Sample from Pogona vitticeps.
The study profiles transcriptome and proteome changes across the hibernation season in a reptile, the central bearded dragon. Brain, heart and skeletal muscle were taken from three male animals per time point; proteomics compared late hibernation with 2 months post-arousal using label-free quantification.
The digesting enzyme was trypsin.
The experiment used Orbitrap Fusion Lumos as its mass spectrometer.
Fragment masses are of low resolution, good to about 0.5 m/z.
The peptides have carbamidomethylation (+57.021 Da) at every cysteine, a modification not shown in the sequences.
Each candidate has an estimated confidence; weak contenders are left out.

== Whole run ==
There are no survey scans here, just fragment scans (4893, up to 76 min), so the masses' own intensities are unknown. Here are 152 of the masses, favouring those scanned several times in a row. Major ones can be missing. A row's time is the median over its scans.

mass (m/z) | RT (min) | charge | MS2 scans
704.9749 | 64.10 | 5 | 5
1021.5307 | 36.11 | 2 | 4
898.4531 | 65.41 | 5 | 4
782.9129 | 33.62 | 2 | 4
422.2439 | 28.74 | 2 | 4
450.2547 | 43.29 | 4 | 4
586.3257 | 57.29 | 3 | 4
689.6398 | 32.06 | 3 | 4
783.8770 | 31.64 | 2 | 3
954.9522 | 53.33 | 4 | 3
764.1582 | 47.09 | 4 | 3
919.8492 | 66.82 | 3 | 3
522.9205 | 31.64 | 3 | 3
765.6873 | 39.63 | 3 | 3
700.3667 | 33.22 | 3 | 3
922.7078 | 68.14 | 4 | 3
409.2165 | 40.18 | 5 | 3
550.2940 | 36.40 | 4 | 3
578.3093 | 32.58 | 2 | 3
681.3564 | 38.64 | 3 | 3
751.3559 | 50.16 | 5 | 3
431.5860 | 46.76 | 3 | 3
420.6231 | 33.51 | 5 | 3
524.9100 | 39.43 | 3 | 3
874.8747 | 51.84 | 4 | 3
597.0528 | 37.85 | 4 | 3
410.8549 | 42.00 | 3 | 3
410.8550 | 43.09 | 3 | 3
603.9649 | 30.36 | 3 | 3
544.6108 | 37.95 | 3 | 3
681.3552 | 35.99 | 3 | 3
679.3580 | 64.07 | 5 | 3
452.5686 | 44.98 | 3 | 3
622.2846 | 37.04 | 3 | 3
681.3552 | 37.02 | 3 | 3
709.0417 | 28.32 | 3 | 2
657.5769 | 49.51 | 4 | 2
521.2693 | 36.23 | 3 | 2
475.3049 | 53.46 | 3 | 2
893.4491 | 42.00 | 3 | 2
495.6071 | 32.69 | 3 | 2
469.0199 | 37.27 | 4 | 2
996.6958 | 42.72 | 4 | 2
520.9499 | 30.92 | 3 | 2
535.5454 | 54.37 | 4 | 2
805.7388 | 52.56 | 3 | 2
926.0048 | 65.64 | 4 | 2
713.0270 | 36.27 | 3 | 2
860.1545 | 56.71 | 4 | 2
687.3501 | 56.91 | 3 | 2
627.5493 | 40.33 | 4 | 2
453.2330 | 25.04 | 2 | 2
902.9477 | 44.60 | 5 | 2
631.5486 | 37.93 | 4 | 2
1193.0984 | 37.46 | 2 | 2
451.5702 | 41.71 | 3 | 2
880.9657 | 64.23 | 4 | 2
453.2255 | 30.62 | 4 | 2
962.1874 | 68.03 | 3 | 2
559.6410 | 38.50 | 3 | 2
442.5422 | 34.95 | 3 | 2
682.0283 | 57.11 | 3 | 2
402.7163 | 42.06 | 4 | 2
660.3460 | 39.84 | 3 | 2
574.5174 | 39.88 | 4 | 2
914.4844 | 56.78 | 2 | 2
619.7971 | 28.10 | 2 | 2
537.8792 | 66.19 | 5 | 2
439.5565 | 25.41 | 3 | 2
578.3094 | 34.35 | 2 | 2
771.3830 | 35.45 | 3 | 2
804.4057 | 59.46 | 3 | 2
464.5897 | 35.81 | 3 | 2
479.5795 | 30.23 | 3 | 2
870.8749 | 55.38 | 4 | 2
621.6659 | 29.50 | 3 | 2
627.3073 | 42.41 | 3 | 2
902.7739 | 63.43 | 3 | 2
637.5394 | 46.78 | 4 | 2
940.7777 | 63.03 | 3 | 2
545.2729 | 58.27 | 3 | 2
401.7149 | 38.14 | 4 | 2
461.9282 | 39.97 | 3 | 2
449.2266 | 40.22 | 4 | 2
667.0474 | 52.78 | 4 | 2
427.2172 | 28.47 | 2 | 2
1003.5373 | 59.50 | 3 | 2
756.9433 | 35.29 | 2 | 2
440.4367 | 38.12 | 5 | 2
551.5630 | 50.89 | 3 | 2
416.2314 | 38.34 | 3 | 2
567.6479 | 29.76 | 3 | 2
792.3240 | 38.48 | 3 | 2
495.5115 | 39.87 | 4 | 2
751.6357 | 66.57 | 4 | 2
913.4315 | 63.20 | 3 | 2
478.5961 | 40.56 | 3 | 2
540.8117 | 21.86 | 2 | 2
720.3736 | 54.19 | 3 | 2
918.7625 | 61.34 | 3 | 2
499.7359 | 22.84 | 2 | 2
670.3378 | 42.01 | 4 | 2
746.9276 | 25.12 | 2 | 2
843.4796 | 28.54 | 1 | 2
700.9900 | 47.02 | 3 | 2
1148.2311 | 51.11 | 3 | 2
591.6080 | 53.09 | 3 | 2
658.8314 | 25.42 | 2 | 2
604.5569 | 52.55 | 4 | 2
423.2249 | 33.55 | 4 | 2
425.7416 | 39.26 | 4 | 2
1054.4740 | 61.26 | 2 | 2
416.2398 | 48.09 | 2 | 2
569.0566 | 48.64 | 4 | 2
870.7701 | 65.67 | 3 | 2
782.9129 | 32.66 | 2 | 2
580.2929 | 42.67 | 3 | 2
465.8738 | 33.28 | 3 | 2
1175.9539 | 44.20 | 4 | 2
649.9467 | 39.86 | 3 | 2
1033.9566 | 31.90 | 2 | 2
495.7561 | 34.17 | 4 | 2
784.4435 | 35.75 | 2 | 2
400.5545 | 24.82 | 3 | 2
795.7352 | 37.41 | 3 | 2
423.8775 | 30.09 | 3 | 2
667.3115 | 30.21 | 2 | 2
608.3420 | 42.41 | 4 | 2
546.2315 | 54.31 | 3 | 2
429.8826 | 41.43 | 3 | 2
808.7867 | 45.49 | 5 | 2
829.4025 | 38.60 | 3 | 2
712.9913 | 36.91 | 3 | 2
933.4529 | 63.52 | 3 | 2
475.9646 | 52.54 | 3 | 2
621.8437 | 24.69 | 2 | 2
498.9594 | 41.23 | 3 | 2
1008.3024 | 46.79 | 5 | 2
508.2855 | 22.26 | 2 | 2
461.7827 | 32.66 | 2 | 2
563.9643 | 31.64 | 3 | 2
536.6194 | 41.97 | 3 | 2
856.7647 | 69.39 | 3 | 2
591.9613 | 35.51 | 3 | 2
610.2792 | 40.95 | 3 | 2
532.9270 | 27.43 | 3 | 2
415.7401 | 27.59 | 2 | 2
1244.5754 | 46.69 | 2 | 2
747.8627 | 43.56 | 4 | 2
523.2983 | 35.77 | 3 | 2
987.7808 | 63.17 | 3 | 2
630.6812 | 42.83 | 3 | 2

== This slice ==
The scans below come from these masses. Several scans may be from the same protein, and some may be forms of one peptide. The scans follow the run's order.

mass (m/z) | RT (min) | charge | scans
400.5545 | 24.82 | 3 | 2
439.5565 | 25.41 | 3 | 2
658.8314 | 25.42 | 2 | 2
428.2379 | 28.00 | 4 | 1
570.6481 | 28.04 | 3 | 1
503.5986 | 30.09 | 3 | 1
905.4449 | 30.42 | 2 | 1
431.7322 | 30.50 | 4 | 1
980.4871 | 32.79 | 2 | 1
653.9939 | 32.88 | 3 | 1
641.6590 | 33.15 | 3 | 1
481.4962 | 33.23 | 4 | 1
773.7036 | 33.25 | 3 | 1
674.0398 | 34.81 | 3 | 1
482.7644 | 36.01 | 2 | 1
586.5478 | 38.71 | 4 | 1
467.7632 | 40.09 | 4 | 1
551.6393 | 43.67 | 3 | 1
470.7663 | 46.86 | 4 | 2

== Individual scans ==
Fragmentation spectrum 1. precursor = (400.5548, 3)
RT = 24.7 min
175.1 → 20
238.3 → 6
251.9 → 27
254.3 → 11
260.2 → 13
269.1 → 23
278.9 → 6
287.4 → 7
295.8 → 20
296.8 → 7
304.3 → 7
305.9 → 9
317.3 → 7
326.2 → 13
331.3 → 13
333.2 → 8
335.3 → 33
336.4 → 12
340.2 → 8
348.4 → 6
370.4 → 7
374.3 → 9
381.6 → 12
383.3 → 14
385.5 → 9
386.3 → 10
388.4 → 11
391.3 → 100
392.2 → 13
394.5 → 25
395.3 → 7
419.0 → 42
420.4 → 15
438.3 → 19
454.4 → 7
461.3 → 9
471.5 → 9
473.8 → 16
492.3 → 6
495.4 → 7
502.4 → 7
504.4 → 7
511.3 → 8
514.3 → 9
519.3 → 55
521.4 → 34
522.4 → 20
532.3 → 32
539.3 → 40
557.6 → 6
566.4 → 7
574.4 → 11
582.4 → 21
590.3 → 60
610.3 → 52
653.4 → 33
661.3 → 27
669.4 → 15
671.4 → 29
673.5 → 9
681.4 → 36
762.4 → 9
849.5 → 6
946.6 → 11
Ion assignments: 391.3 = y3 | 590.3 = y5 | 519.3 = y4 | 610.3 = b6 | 539.3 = b5 | 681.4 = b7 | 661.3 = y6 | 175.1 = y1 | 295.8 = y5^2 | 438.3 = b4 | 473.8 = y9^2 | 260.2 = y4^2 | 331.3 = y6^2 | 392.2 = y3 iso1 | 381.6 = y7^2 | 254.3 = b2 | 946.6 = y9 | 762.4 = y7 | 305.9 = b6^2 | 333.2 = b3-H2O | 304.3 = y2 | 502.4 = y4-NH3 | 504.4 = b10-H2O^2 | 849.5 = y8
Peptide call: RPPSTAAKSER 0.99
Protein: Microtubule-associated protein (LOC110082048, A0ABM5GRP7)

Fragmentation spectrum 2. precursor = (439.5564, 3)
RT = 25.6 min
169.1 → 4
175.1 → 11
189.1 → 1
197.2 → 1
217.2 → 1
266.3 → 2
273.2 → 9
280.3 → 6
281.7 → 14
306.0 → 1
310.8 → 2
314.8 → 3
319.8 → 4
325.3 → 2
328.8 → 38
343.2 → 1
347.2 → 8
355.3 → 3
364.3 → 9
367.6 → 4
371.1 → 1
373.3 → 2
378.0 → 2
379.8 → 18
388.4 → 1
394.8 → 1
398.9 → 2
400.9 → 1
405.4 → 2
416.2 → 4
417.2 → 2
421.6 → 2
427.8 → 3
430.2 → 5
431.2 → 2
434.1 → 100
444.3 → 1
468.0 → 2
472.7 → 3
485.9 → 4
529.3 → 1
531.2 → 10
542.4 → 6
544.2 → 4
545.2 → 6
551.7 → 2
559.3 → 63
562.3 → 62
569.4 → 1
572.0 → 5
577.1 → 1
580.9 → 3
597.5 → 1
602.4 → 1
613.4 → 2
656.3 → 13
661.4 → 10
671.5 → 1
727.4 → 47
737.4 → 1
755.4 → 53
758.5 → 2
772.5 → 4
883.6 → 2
Ion assignments: 434.1 = y4 | 559.3 = b5 | 562.3 = y5 | 755.4 = b7 | 328.8 = b6^2 | 379.8 = y7^2 | 281.7 = y5^2 | 656.3 = b6 | 175.1 = y1 | 661.4 = y6 | 531.2 = a5 | 273.2 = y2-NH3 | 347.2 = y3 | 430.2 = b4 | 572.0 = b11^2 | 485.9 = b9^2 | 416.2 = y4-H2O | 319.8 = b6-H2O^2 | 544.2 = y5-H2O | 472.7 = y9^2 | 373.3 = b3 | 883.6 = b8 | 758.5 = y7
Peptide call: SERGEPVKSGDR 0.99
Protein: Microtubule-associated protein (LOC110082048, A0ABM5GRP7)

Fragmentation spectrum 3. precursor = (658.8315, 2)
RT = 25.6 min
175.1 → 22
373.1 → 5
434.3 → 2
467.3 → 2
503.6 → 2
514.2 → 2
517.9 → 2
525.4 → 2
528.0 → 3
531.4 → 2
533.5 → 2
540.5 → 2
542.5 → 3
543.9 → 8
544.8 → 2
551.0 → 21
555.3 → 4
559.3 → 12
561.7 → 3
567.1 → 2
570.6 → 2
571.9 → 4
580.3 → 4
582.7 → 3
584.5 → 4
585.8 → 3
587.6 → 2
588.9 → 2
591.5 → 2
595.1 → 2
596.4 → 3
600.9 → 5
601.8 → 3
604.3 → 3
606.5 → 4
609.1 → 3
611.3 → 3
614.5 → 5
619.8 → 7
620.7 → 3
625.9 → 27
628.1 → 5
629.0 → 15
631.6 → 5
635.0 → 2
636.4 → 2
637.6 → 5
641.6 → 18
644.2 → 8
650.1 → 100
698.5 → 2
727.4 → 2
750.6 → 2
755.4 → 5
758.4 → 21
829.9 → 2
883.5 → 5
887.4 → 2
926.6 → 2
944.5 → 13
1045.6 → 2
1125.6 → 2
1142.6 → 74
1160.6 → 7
The same neutral mass as scan 2, in a different charge state and at about the same time. The peaks in common include scan 2's b3, b5, b7, b8, y1, y4 and y7.
Ion assignments: 650.1 = prec-H2O^2 | 1142.6 = b11 | 175.1 = y1 | 758.4 = y7 | 551.0 = y10^2 | 944.5 = y9 | 559.3 = b5 | 373.1 = b3 | 755.4 = b7 | 883.5 = b8 | 727.4 = a7 | 434.3 = y4 | 926.6 = y9-H2O
Peptide call: SERGEPVKSGDR 0.99
Protein: Microtubule-associated protein (LOC110082048, A0ABM5GRP7)

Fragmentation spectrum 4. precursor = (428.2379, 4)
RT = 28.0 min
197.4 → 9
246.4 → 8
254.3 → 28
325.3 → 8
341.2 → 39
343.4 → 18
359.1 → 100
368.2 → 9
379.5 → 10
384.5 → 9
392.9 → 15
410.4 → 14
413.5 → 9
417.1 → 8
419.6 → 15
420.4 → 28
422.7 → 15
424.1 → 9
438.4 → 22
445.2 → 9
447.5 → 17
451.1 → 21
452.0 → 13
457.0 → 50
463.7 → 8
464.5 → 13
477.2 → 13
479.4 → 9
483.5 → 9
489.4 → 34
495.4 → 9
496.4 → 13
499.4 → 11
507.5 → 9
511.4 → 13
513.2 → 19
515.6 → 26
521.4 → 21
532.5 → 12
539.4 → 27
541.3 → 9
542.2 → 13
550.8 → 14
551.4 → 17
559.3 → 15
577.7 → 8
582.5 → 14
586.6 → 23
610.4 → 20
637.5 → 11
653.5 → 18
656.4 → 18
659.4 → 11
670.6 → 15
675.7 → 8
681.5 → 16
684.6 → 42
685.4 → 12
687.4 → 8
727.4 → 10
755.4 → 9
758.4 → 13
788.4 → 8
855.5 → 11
Against scan 1, the neutral mass is about 510.28 Da heavier. The peaks in common include scan 1's b2, b4, b5, b6 and b7. Moved by the same mass, divided by the ion's charge: that scan's y4^2 to 515.6 (y9^2 here), y6^2 to 586.6 (y11^2 here).
Ion assignments: 457.0 = b13^3 | 684.6 = b13^2 | 341.2 = b7^2 | 489.4 = b14^3 | 254.3 = b2 | 539.4 = b5 | 515.6 = y9^2 | 586.6 = y11^2 | 438.4 = b4 | 521.4 = b5-H2O | 610.4 = b6 | 343.4 = y3 | 681.5 = b7 | 582.5 = a6 or b11-H2O^2 | 410.4 = a4 | 511.4 = y5-H2O or a5 | 246.4 = y2
Peptide call: RPPSTAAKSERGEPVK 0.99
Protein: Microtubule-associated protein (LOC110082048, A0ABM5GRP7)

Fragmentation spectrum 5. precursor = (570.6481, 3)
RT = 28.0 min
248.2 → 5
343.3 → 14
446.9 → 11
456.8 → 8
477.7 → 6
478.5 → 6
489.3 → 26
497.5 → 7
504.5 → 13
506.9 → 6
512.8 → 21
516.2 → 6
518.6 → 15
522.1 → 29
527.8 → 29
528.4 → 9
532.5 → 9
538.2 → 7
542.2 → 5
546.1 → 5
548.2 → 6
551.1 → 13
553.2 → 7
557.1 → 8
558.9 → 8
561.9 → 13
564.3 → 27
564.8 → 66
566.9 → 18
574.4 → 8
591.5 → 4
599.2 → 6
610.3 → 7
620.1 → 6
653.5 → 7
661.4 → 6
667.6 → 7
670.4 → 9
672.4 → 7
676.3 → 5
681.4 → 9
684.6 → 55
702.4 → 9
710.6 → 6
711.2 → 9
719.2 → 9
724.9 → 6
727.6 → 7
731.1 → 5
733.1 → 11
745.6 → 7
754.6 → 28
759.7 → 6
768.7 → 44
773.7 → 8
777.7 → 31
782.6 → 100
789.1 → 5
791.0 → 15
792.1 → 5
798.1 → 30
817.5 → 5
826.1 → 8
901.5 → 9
The same neutral mass as scan 4, at another charge and at about the same time. The peaks in common include that scan's b6, b7, b13^2 and y3.
Ion assignments: 782.6 = b15^2 | 564.8 = prec-H2O^3 | 684.6 = b13^2 | 768.7 = y15-H2O^2 | 777.7 = y15^2 | 522.1 = b15^3 or b5-NH3 | 343.3 = y3 | 504.5 = b10-H2O^2 | 551.1 = y10^2 | 733.1 = b14^2 | 681.4 = b7 | 901.5 = y8 | 610.3 = b6 | 620.1 = b12^2 | 591.5 = b11^2
Peptide call: RPPSTAAKSERGEPVK 0.99
Protein: Microtubule-associated protein (LOC110082048, A0ABM5GRP7)

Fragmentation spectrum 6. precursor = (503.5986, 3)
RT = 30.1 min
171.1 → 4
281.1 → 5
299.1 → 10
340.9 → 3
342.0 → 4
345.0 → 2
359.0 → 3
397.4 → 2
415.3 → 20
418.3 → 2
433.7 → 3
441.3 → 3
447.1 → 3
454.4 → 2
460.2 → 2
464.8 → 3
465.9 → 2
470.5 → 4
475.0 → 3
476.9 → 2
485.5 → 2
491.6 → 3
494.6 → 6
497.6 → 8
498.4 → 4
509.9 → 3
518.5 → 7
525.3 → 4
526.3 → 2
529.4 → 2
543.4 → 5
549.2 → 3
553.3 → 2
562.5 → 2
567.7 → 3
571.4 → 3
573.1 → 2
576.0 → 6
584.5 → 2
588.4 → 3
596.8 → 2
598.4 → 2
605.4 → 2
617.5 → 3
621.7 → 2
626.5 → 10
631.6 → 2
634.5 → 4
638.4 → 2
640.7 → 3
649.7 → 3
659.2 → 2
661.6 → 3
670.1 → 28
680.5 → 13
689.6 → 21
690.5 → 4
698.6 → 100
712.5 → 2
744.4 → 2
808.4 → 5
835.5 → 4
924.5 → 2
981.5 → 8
Ion assignments: 698.6 = y14^2 | 670.1 = y13^2 | 689.6 = y14-H2O^2 | 415.3 = y5 | 680.5 = y7 | 626.5 = y12^2 | 497.6 = prec-H2O^3 | 518.5 = y10^2 | 576.0 = y11^2 | 808.4 = y8 | 543.4 = y6 | 171.1 = b2 | 525.3 = y6-H2O | 340.9 = y7^2 | 588.4 = b6
Peptide call: IGSTDNLKHQPGGGK 0.99
Protein: Microtubule-associated protein (LOC110082048, A0ABM5GRP7)

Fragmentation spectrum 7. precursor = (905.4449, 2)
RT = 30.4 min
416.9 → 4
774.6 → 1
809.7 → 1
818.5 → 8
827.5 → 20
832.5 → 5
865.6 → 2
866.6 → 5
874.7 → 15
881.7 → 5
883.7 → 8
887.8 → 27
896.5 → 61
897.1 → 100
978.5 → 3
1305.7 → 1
Ion assignments: 896.5 = prec-H2O^2 | 818.5 = b17^2 | 832.5 = y7 | 978.5 = b11 | 1305.7 = b14
Peptide call: TASLSSATSGDGNRSRSR 0.60; alternatively none of these 0.40
Protein: Protein NDRG2 (NDRG2, A0A6J0UQN3), if the peptide is right

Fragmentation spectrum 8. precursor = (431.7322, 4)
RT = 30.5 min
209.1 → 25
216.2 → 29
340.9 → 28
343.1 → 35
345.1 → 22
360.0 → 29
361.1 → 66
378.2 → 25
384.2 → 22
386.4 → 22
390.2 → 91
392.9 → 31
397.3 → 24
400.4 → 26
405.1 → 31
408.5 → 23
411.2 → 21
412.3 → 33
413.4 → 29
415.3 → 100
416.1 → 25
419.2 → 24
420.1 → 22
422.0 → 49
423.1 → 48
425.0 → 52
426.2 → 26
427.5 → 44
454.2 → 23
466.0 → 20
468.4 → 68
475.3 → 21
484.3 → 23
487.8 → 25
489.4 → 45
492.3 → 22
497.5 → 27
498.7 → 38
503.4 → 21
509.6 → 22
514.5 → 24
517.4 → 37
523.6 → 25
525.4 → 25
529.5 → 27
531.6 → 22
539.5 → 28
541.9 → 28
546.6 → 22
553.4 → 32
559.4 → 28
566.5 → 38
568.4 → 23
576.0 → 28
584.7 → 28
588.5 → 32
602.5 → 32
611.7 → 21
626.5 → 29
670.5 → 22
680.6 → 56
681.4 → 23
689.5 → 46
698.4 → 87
Compared with scan 6, this peptide measures about 215.13 Da heavier. Shared peaks include that scan's y5, y7, y11^2, y12^2 and y14^2. Shifted by that mass: that scan's b2 to 386.4 (b4 here).
Ion assignments: 415.3 = y5 | 698.4 = y14^2 | 680.6 = y7 | 689.5 = b7 | 427.5 = prec-H2O^4 | 405.1 = y8^2 | 626.5 = y12^2 | 216.2 = b2 | 576.0 = y11^2 | 525.4 = y6-H2O | 416.1 = y5 iso1 | 397.3 = y5-H2O | 681.4 = y7 iso1 | 386.4 = b4
Peptide call: SKIGSTDNLKHQPGGGK 0.99
Protein: Microtubule-associated protein (LOC110082048, A0ABM5GRP7)

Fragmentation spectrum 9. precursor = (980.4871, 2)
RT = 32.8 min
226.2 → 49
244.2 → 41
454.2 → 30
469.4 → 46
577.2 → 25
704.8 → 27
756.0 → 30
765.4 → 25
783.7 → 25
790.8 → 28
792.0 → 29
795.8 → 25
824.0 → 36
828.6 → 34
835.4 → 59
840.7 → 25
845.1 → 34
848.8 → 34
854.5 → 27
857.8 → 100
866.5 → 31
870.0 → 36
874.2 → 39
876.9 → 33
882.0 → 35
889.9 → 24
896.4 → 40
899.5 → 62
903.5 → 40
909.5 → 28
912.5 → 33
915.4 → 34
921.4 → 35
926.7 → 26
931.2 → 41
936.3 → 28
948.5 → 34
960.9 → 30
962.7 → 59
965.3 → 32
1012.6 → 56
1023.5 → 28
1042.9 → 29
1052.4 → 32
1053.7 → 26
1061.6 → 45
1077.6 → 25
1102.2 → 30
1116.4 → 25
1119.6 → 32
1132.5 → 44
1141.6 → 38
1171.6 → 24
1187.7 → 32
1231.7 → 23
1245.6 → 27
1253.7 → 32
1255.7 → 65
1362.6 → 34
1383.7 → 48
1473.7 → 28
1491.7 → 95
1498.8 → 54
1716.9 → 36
Ion assignments: 857.8 = y15^2 | 1491.7 = b13 | 1255.7 = y11 | 899.5 = y8 | 1012.6 = y9 | 1498.8 = y13 | 226.2 = y2-H2O | 1383.7 = y12 | 469.4 = y4 | 1061.6 = b9 | 1132.5 = b10 | 244.2 = y2 | 1141.6 = y10 | 1716.9 = b15 | 948.5 = b8 | 1362.6 = b12 | 828.6 = y7 | 1473.7 = b13-H2O | 577.2 = b5
Peptide call: MDSKDKNEIATEEPKPK 0.99
Protein: Microtubule-associated protein (LOC110082048, A0ABM5GRP7)

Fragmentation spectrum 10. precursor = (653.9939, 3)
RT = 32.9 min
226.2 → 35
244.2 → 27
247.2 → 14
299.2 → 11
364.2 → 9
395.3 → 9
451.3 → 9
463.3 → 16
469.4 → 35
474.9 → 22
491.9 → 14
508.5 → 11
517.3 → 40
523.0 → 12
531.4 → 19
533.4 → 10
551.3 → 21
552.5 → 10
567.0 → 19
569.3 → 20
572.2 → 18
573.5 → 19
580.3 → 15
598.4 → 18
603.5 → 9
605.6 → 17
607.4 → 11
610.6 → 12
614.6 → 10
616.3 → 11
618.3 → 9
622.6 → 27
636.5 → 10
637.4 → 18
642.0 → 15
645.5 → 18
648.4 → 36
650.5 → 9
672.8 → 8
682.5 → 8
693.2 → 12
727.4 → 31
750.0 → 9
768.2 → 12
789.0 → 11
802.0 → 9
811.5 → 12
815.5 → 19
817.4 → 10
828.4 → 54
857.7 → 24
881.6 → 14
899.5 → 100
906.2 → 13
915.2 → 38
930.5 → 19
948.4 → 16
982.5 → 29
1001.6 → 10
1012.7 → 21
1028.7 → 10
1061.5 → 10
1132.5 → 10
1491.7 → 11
Same neutral mass as scan 9, at another charge and at about the same time. Recurring here: that scan's b10, b13, y2, y4, y7, y8, y9 and y15^2.
Ion assignments: 899.5 = y8 | 828.4 = y7 | 915.2 = y16^2 | 648.4 = prec-H2O^3 | 469.4 = y4 | 226.2 = y2-H2O | 727.4 = y6 | 244.2 = y2 | 857.7 = y15^2 | 474.9 = b8^2 | 1012.7 = y9 | 531.4 = b9^2 | 567.0 = b10^2 | 598.4 = y5 | 572.2 = y15^3 | 948.4 = b8 | 580.3 = y5-H2O | 247.2 = b2 | 906.2 = y16-H2O^2 | 811.5 = y7-NH3 | 610.6 = y16^3 | 1491.7 = b13 | 1061.5 = b9 | 1132.5 = b10 | 364.2 = y6^2 | 451.3 = y4-H2O | 750.0 = y13^2 | 672.8 = b12-H2O^2
Peptide call: MDSKDKNEIATEEPKPK 0.99
Protein: Microtubule-associated protein (LOC110082048, A0ABM5GRP7)

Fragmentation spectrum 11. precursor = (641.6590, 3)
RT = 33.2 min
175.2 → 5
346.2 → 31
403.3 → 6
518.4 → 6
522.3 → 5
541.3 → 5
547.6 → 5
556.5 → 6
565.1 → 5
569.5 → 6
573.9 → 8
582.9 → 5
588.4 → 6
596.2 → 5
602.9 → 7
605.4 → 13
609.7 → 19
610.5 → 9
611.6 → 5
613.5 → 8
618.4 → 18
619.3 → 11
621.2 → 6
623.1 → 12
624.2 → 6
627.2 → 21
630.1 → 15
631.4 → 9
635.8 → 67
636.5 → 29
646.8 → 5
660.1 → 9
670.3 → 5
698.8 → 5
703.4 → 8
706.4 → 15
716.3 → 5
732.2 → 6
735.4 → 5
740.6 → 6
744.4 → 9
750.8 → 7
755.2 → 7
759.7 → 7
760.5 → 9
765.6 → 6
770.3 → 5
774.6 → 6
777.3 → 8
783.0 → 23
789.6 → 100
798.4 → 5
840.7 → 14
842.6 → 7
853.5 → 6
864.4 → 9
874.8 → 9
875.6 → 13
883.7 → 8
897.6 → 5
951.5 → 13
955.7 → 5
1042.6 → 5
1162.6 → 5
Ion assignments: 789.6 = b16^2 | 635.8 = prec-H2O^3 | 346.2 = y3 | 609.7 = b12^2 | 706.4 = y7 | 605.4 = y6 | 951.5 = y10 | 864.4 = y9 | 744.4 = a7 | 660.1 = b13^2 | 874.8 = b18^2 | 703.4 = b14^2 | 777.3 = y8 | 573.9 = b11^2 | 842.6 = b8-NH3 | 518.4 = y5 | 740.6 = y15^2 | 1042.6 = b10-NH3 | 175.2 = y1
Peptide call: LSRSRTASLSSATSGDGNR 0.99
Protein: Protein NDRG2 (NDRG2, A0A6J0UQN3)

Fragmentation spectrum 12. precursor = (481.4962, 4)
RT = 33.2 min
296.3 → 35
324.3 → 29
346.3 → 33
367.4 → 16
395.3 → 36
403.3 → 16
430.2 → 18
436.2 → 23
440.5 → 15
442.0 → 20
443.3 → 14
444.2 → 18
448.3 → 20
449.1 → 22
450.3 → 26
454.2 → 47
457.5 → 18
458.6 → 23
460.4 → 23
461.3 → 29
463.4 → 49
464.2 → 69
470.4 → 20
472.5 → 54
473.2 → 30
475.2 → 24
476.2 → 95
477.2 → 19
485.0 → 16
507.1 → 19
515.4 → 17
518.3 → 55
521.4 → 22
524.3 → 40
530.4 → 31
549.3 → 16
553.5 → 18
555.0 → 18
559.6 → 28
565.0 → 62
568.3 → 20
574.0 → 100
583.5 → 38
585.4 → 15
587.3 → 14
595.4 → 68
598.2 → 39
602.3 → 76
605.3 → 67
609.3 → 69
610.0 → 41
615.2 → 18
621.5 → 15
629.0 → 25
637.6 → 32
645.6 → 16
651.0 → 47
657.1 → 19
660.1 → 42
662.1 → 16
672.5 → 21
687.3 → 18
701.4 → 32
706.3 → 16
Same neutral mass as scan 11, in a different charge state and at about the same time. Shared peaks include scan 11's b11^2, b12^2, b13^2, y3, y5, y6 and y7.
Ion assignments: 574.0 = b11^2 | 476.2 = y10^2 | 609.3 = b12^2 | 605.3 = y6 | 518.3 = y5 | 660.1 = b13^2 | 346.3 = y3 | 701.4 = b6 | 530.4 = b10^2 | 461.3 = y4 | 444.2 = b4 or y4-NH3 | 706.3 = y7
Peptide call: LSRSRTASLSSATSGDGNR 0.99
Protein: Protein NDRG2 (NDRG2, A0A6J0UQN3)

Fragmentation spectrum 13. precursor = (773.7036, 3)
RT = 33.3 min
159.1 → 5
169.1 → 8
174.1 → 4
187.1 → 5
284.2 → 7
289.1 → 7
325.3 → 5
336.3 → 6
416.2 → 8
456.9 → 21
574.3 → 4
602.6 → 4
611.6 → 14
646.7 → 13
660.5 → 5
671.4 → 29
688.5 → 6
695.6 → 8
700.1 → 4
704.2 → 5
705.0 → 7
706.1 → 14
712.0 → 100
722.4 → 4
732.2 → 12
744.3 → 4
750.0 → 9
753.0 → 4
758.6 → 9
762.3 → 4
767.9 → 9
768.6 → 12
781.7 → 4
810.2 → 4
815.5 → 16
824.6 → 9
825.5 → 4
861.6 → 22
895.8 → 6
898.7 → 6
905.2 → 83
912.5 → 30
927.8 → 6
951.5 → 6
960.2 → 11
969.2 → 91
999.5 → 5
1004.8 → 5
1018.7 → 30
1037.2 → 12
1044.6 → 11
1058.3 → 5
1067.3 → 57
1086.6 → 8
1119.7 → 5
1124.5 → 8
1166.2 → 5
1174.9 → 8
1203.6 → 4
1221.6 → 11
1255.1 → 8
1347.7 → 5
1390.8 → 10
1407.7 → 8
Ion assignments: 712.0 = y22^3 | 969.2 = y20^2 | 905.2 = y19^2 | 1067.3 = y22^2 | 912.5 = y10 | 1018.7 = y21^2 | 671.4 = y7 | 861.6 = y18^2 | 456.9 = y10^2 | 815.5 = y9 | 646.7 = y20^3 | 960.2 = y20-H2O^2 | 767.9 = prec-H2O^3 | 758.6 = y8 | 416.2 = y4 | 169.1 = b2-H2O | 1407.7 = b14 | 1086.6 = y12 | 284.2 = b3 | 336.3 = y7^2 | 688.5 = y15-H2O^2 | 999.5 = y11 | 159.1 = a2 | 187.1 = b2 | 781.7 = b16^2 | 574.3 = y6 | 753.0 = b15^2
Peptide call: GEPVKSGDRSGYSSPGSPGTPGSR 0.99
Protein: Microtubule-associated protein (LOC110082048, A0ABM5GRP7)

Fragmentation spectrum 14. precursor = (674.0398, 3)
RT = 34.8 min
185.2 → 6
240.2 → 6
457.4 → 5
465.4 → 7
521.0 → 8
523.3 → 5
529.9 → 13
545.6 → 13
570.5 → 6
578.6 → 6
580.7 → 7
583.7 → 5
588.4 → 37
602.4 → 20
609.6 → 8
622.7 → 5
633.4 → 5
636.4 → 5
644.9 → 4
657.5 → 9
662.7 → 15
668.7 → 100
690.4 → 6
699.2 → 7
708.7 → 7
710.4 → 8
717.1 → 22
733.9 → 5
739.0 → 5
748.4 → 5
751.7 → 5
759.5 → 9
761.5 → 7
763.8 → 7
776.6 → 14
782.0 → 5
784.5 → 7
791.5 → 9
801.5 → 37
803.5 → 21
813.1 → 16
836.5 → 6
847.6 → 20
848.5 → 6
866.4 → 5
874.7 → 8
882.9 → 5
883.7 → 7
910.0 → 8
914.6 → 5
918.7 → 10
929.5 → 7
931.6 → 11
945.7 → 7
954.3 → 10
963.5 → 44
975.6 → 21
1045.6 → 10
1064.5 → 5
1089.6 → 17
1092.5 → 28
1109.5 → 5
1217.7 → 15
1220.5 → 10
Ion assignments: 588.4 = y6 | 717.1 = b14^2 | 975.6 = b10 | 803.5 = y8 | 847.6 = b9 | 1089.6 = b11 | 1217.7 = b12 | 776.6 = b8 | 545.6 = b11^2 | 931.6 = y9 | 954.3 = y19^2 | 918.7 = y18^2 | 1045.6 = y10 | 657.5 = y7-H2O | 759.5 = b8-NH3 | 609.6 = b12^2 | 185.2 = b2 | 848.5 = b9 iso1 | 523.3 = y10^2
Peptide call: IAAPRAPVAQNQKSPASASR 0.99
Protein: Microtubule-associated protein (LOC110082048, A0ABM5GRP7)

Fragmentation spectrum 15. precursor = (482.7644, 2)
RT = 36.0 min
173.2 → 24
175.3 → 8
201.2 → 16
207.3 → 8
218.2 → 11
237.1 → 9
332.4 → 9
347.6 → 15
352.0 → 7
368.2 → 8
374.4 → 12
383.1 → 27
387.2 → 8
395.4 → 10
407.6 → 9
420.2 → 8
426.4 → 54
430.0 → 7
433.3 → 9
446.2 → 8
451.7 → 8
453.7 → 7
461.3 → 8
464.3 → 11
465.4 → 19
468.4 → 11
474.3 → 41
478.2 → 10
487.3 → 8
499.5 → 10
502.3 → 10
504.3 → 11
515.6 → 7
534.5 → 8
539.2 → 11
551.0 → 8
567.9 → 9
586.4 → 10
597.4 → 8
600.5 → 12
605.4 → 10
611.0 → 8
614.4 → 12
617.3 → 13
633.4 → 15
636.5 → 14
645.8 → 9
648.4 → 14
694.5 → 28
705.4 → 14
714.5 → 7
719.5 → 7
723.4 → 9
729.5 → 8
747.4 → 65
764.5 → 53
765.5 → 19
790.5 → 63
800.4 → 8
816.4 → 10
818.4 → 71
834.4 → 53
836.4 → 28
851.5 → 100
Ion assignments: 851.5 = y7 | 818.4 = b7 | 747.4 = b6 | 426.4 = y7^2 | 834.4 = y7-NH3 | 764.5 = y6 | 173.2 = a2 | 765.5 = y6 iso1 | 201.2 = b2 | 633.4 = b5 | 617.3 = y5 | 504.3 = b4 | 218.2 = y2 | 605.4 = a5 | 332.4 = y3 | 800.4 = b7-H2O | 487.3 = b4-NH3 | 461.3 = y4 | 729.5 = b6-H2O | 719.5 = a6
Peptide call: LSFRENAK 0.99
Protein: Microtubule-associated protein (LOC110082048, A0ABM5GRP7)

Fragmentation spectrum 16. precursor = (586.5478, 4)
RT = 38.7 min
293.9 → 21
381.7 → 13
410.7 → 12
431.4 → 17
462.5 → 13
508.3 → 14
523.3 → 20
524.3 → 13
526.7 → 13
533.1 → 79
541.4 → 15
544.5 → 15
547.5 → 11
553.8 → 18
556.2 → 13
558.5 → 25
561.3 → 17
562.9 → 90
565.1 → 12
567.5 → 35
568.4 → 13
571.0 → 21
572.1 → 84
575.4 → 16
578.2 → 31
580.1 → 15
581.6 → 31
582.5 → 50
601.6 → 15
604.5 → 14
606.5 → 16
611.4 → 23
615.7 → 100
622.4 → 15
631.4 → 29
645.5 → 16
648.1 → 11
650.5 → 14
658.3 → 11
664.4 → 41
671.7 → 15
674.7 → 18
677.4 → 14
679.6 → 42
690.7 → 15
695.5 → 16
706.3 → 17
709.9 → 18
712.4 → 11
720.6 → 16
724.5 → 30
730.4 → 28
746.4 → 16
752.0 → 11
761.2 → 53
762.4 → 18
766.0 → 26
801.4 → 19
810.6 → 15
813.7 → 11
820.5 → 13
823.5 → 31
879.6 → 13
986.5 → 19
Ion assignments: 615.7 = y12^2 | 572.1 = y11^2 | 761.2 = y14^2 | 679.6 = y13^2 | 664.4 = y19^3 | 823.5 = b8 | 724.5 = b7 | 611.4 = b6 | 293.9 = y5^2 | 986.5 = b9 | 706.3 = b7-H2O | 601.6 = b11^2 | 810.6 = y15^2 | 879.6 = b17^2
Peptide call: TDHGAEIVYKSPTVSGDASPRR 0.99
Protein: Microtubule-associated protein (LOC110082048, A0ABM5GRP7)

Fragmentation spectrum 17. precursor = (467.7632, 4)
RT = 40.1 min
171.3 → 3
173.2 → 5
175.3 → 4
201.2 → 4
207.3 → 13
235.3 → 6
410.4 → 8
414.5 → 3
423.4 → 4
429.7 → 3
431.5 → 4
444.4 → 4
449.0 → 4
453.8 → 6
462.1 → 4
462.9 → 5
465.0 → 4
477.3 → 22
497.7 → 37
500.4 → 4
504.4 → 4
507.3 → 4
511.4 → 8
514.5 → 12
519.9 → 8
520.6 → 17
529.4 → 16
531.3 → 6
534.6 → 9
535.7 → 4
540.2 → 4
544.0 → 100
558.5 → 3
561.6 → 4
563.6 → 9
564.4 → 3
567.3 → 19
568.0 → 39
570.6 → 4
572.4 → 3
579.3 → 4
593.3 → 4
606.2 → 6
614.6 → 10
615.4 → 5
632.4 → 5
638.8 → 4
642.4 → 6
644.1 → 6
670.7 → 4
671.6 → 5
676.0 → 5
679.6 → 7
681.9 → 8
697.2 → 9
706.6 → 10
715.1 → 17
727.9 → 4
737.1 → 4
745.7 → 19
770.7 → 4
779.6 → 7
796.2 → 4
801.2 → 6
Ion assignments: 567.3 = b11-H2O^2 | 697.2 = b13^2 | 511.4 = b5
Peptide call: LQTAPAPM(ox)PDLKNIKSK 0.85; alternatively none of these 0.15
Protein: Microtubule-associated protein (LOC110082048, A0ABM5GRP7)

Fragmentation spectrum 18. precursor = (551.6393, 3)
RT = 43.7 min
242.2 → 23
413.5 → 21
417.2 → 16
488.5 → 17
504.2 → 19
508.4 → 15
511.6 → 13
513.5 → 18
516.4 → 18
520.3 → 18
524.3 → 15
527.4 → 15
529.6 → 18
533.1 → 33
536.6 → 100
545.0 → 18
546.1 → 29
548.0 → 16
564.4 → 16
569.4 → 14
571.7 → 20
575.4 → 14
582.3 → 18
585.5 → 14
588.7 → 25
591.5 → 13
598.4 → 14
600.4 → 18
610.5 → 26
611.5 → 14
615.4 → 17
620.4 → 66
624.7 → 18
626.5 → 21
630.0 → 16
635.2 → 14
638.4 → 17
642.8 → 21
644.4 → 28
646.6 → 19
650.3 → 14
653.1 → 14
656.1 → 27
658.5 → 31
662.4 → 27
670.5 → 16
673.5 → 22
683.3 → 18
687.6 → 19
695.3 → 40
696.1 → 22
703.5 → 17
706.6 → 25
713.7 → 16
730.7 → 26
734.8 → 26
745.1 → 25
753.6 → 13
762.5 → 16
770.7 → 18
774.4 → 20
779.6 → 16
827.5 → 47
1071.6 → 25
Ion assignments: 536.6 = y9^2 | 620.4 = y11^2 | 827.5 = y7 | 656.1 = y12^2 | 1071.6 = y9 | 706.6 = y13^2 | 242.2 = b2 | 582.3 = b6 | 770.7 = y14^2 | 615.4 = y5 | 564.4 = b6-H2O
Peptide call: LQTAPAPM(ox)PDLKNIK 0.99
Protein: Microtubule-associated protein (LOC110082048, A0ABM5GRP7)

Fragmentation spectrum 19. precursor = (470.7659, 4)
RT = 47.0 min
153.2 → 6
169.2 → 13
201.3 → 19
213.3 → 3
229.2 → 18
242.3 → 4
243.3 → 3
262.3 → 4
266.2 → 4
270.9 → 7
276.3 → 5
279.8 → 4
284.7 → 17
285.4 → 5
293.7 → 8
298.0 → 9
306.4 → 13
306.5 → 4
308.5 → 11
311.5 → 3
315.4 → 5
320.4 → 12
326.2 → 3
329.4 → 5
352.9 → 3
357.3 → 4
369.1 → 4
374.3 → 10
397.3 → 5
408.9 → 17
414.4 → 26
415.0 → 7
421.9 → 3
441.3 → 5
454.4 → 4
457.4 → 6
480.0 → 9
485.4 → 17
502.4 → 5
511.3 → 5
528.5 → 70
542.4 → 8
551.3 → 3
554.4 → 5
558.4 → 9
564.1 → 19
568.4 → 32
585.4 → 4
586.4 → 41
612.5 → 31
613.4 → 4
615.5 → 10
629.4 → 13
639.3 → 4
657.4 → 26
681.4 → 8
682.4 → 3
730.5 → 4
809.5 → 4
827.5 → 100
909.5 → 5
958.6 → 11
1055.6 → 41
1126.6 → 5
Ion assignments: 827.5 = y7 | 528.5 = y9^2 | 586.4 = b5 | 1055.6 = y9 | 568.4 = b5-H2O | 612.5 = y11^2 | 414.4 = y7^2 | 657.4 = b6 | 564.1 = y10^2 | 485.4 = b4 or y4-NH3 | 408.9 = y11^3 | 629.4 = a6 | 320.4 = y8^3 or b6-H2O^2 | 958.6 = y8 | 308.5 = y5^2 | 374.3 = y3 | 615.5 = y5 | 558.4 = a5 | 480.0 = y8^2 | 293.7 = b5^2 | 457.4 = a4 | 1126.6 = y10 | 502.4 = y4 | 809.5 = y7-H2O | 242.3 = y2-H2O | 730.5 = y6
Peptide call: SRLQTAPAPMPDLKNIK 0.99
Protein: Microtubule-associated protein (LOC110082048, A0ABM5GRP7)

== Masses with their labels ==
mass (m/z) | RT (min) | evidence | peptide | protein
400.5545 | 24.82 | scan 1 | RPPSTAAKSER | Microtubule-associated protein (A0ABM5GRP7)
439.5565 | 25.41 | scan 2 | SERGEPVKSGDR | Microtubule-associated protein (A0ABM5GRP7)
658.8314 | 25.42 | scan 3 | SERGEPVKSGDR | Microtubule-associated protein (A0ABM5GRP7)
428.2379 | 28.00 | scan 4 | RPPSTAAKSERGEPVK | Microtubule-associated protein (A0ABM5GRP7)
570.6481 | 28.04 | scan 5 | RPPSTAAKSERGEPVK | Microtubule-associated protein (A0ABM5GRP7)
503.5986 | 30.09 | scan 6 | IGSTDNLKHQPGGGK | Microtubule-associated protein (A0ABM5GRP7)
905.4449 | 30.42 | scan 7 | TASLSSATSGDGNRSRSR (uncertain) | NDRG2, if the peptide is right
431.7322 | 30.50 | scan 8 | SKIGSTDNLKHQPGGGK | Microtubule-associated protein (A0ABM5GRP7)
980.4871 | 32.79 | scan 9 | MDSKDKNEIATEEPKPK | Microtubule-associated protein (A0ABM5GRP7)
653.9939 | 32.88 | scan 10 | MDSKDKNEIATEEPKPK | Microtubule-associated protein (A0ABM5GRP7)
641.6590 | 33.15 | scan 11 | LSRSRTASLSSATSGDGNR | NDRG2
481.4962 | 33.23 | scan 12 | LSRSRTASLSSATSGDGNR | NDRG2
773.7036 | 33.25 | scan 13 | GEPVKSGDRSGYSSPGSPGTPGSR | Microtubule-associated protein (A0ABM5GRP7)
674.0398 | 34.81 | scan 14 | IAAPRAPVAQNQKSPASASR | Microtubule-associated protein (A0ABM5GRP7)
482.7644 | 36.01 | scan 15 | LSFRENAK | Microtubule-associated protein (A0ABM5GRP7)
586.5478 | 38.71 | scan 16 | TDHGAEIVYKSPTVSGDASPRR | Microtubule-associated protein (A0ABM5GRP7)
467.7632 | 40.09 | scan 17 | LQTAPAPM(ox)PDLKNIKSK | Microtubule-associated protein (A0ABM5GRP7)
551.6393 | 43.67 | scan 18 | LQTAPAPM(ox)PDLKNIK | Microtubule-associated protein (A0ABM5GRP7)
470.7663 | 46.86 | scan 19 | SRLQTAPAPMPDLKNIK | Microtubule-associated protein (A0ABM5GRP7)

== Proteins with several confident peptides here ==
- Scans 1, 2, 3, 4, 5, 6, 8, 9, 10, 13, 14, 15, 16, 17, 18 and 19: 13 peptides of Microtubule-associated protein (LOC110082048, A0ABM5GRP7). These scans cover residues 233-249, 325-344, 367-401, 433-466, 568-575 and 578-599 of its 633 residues.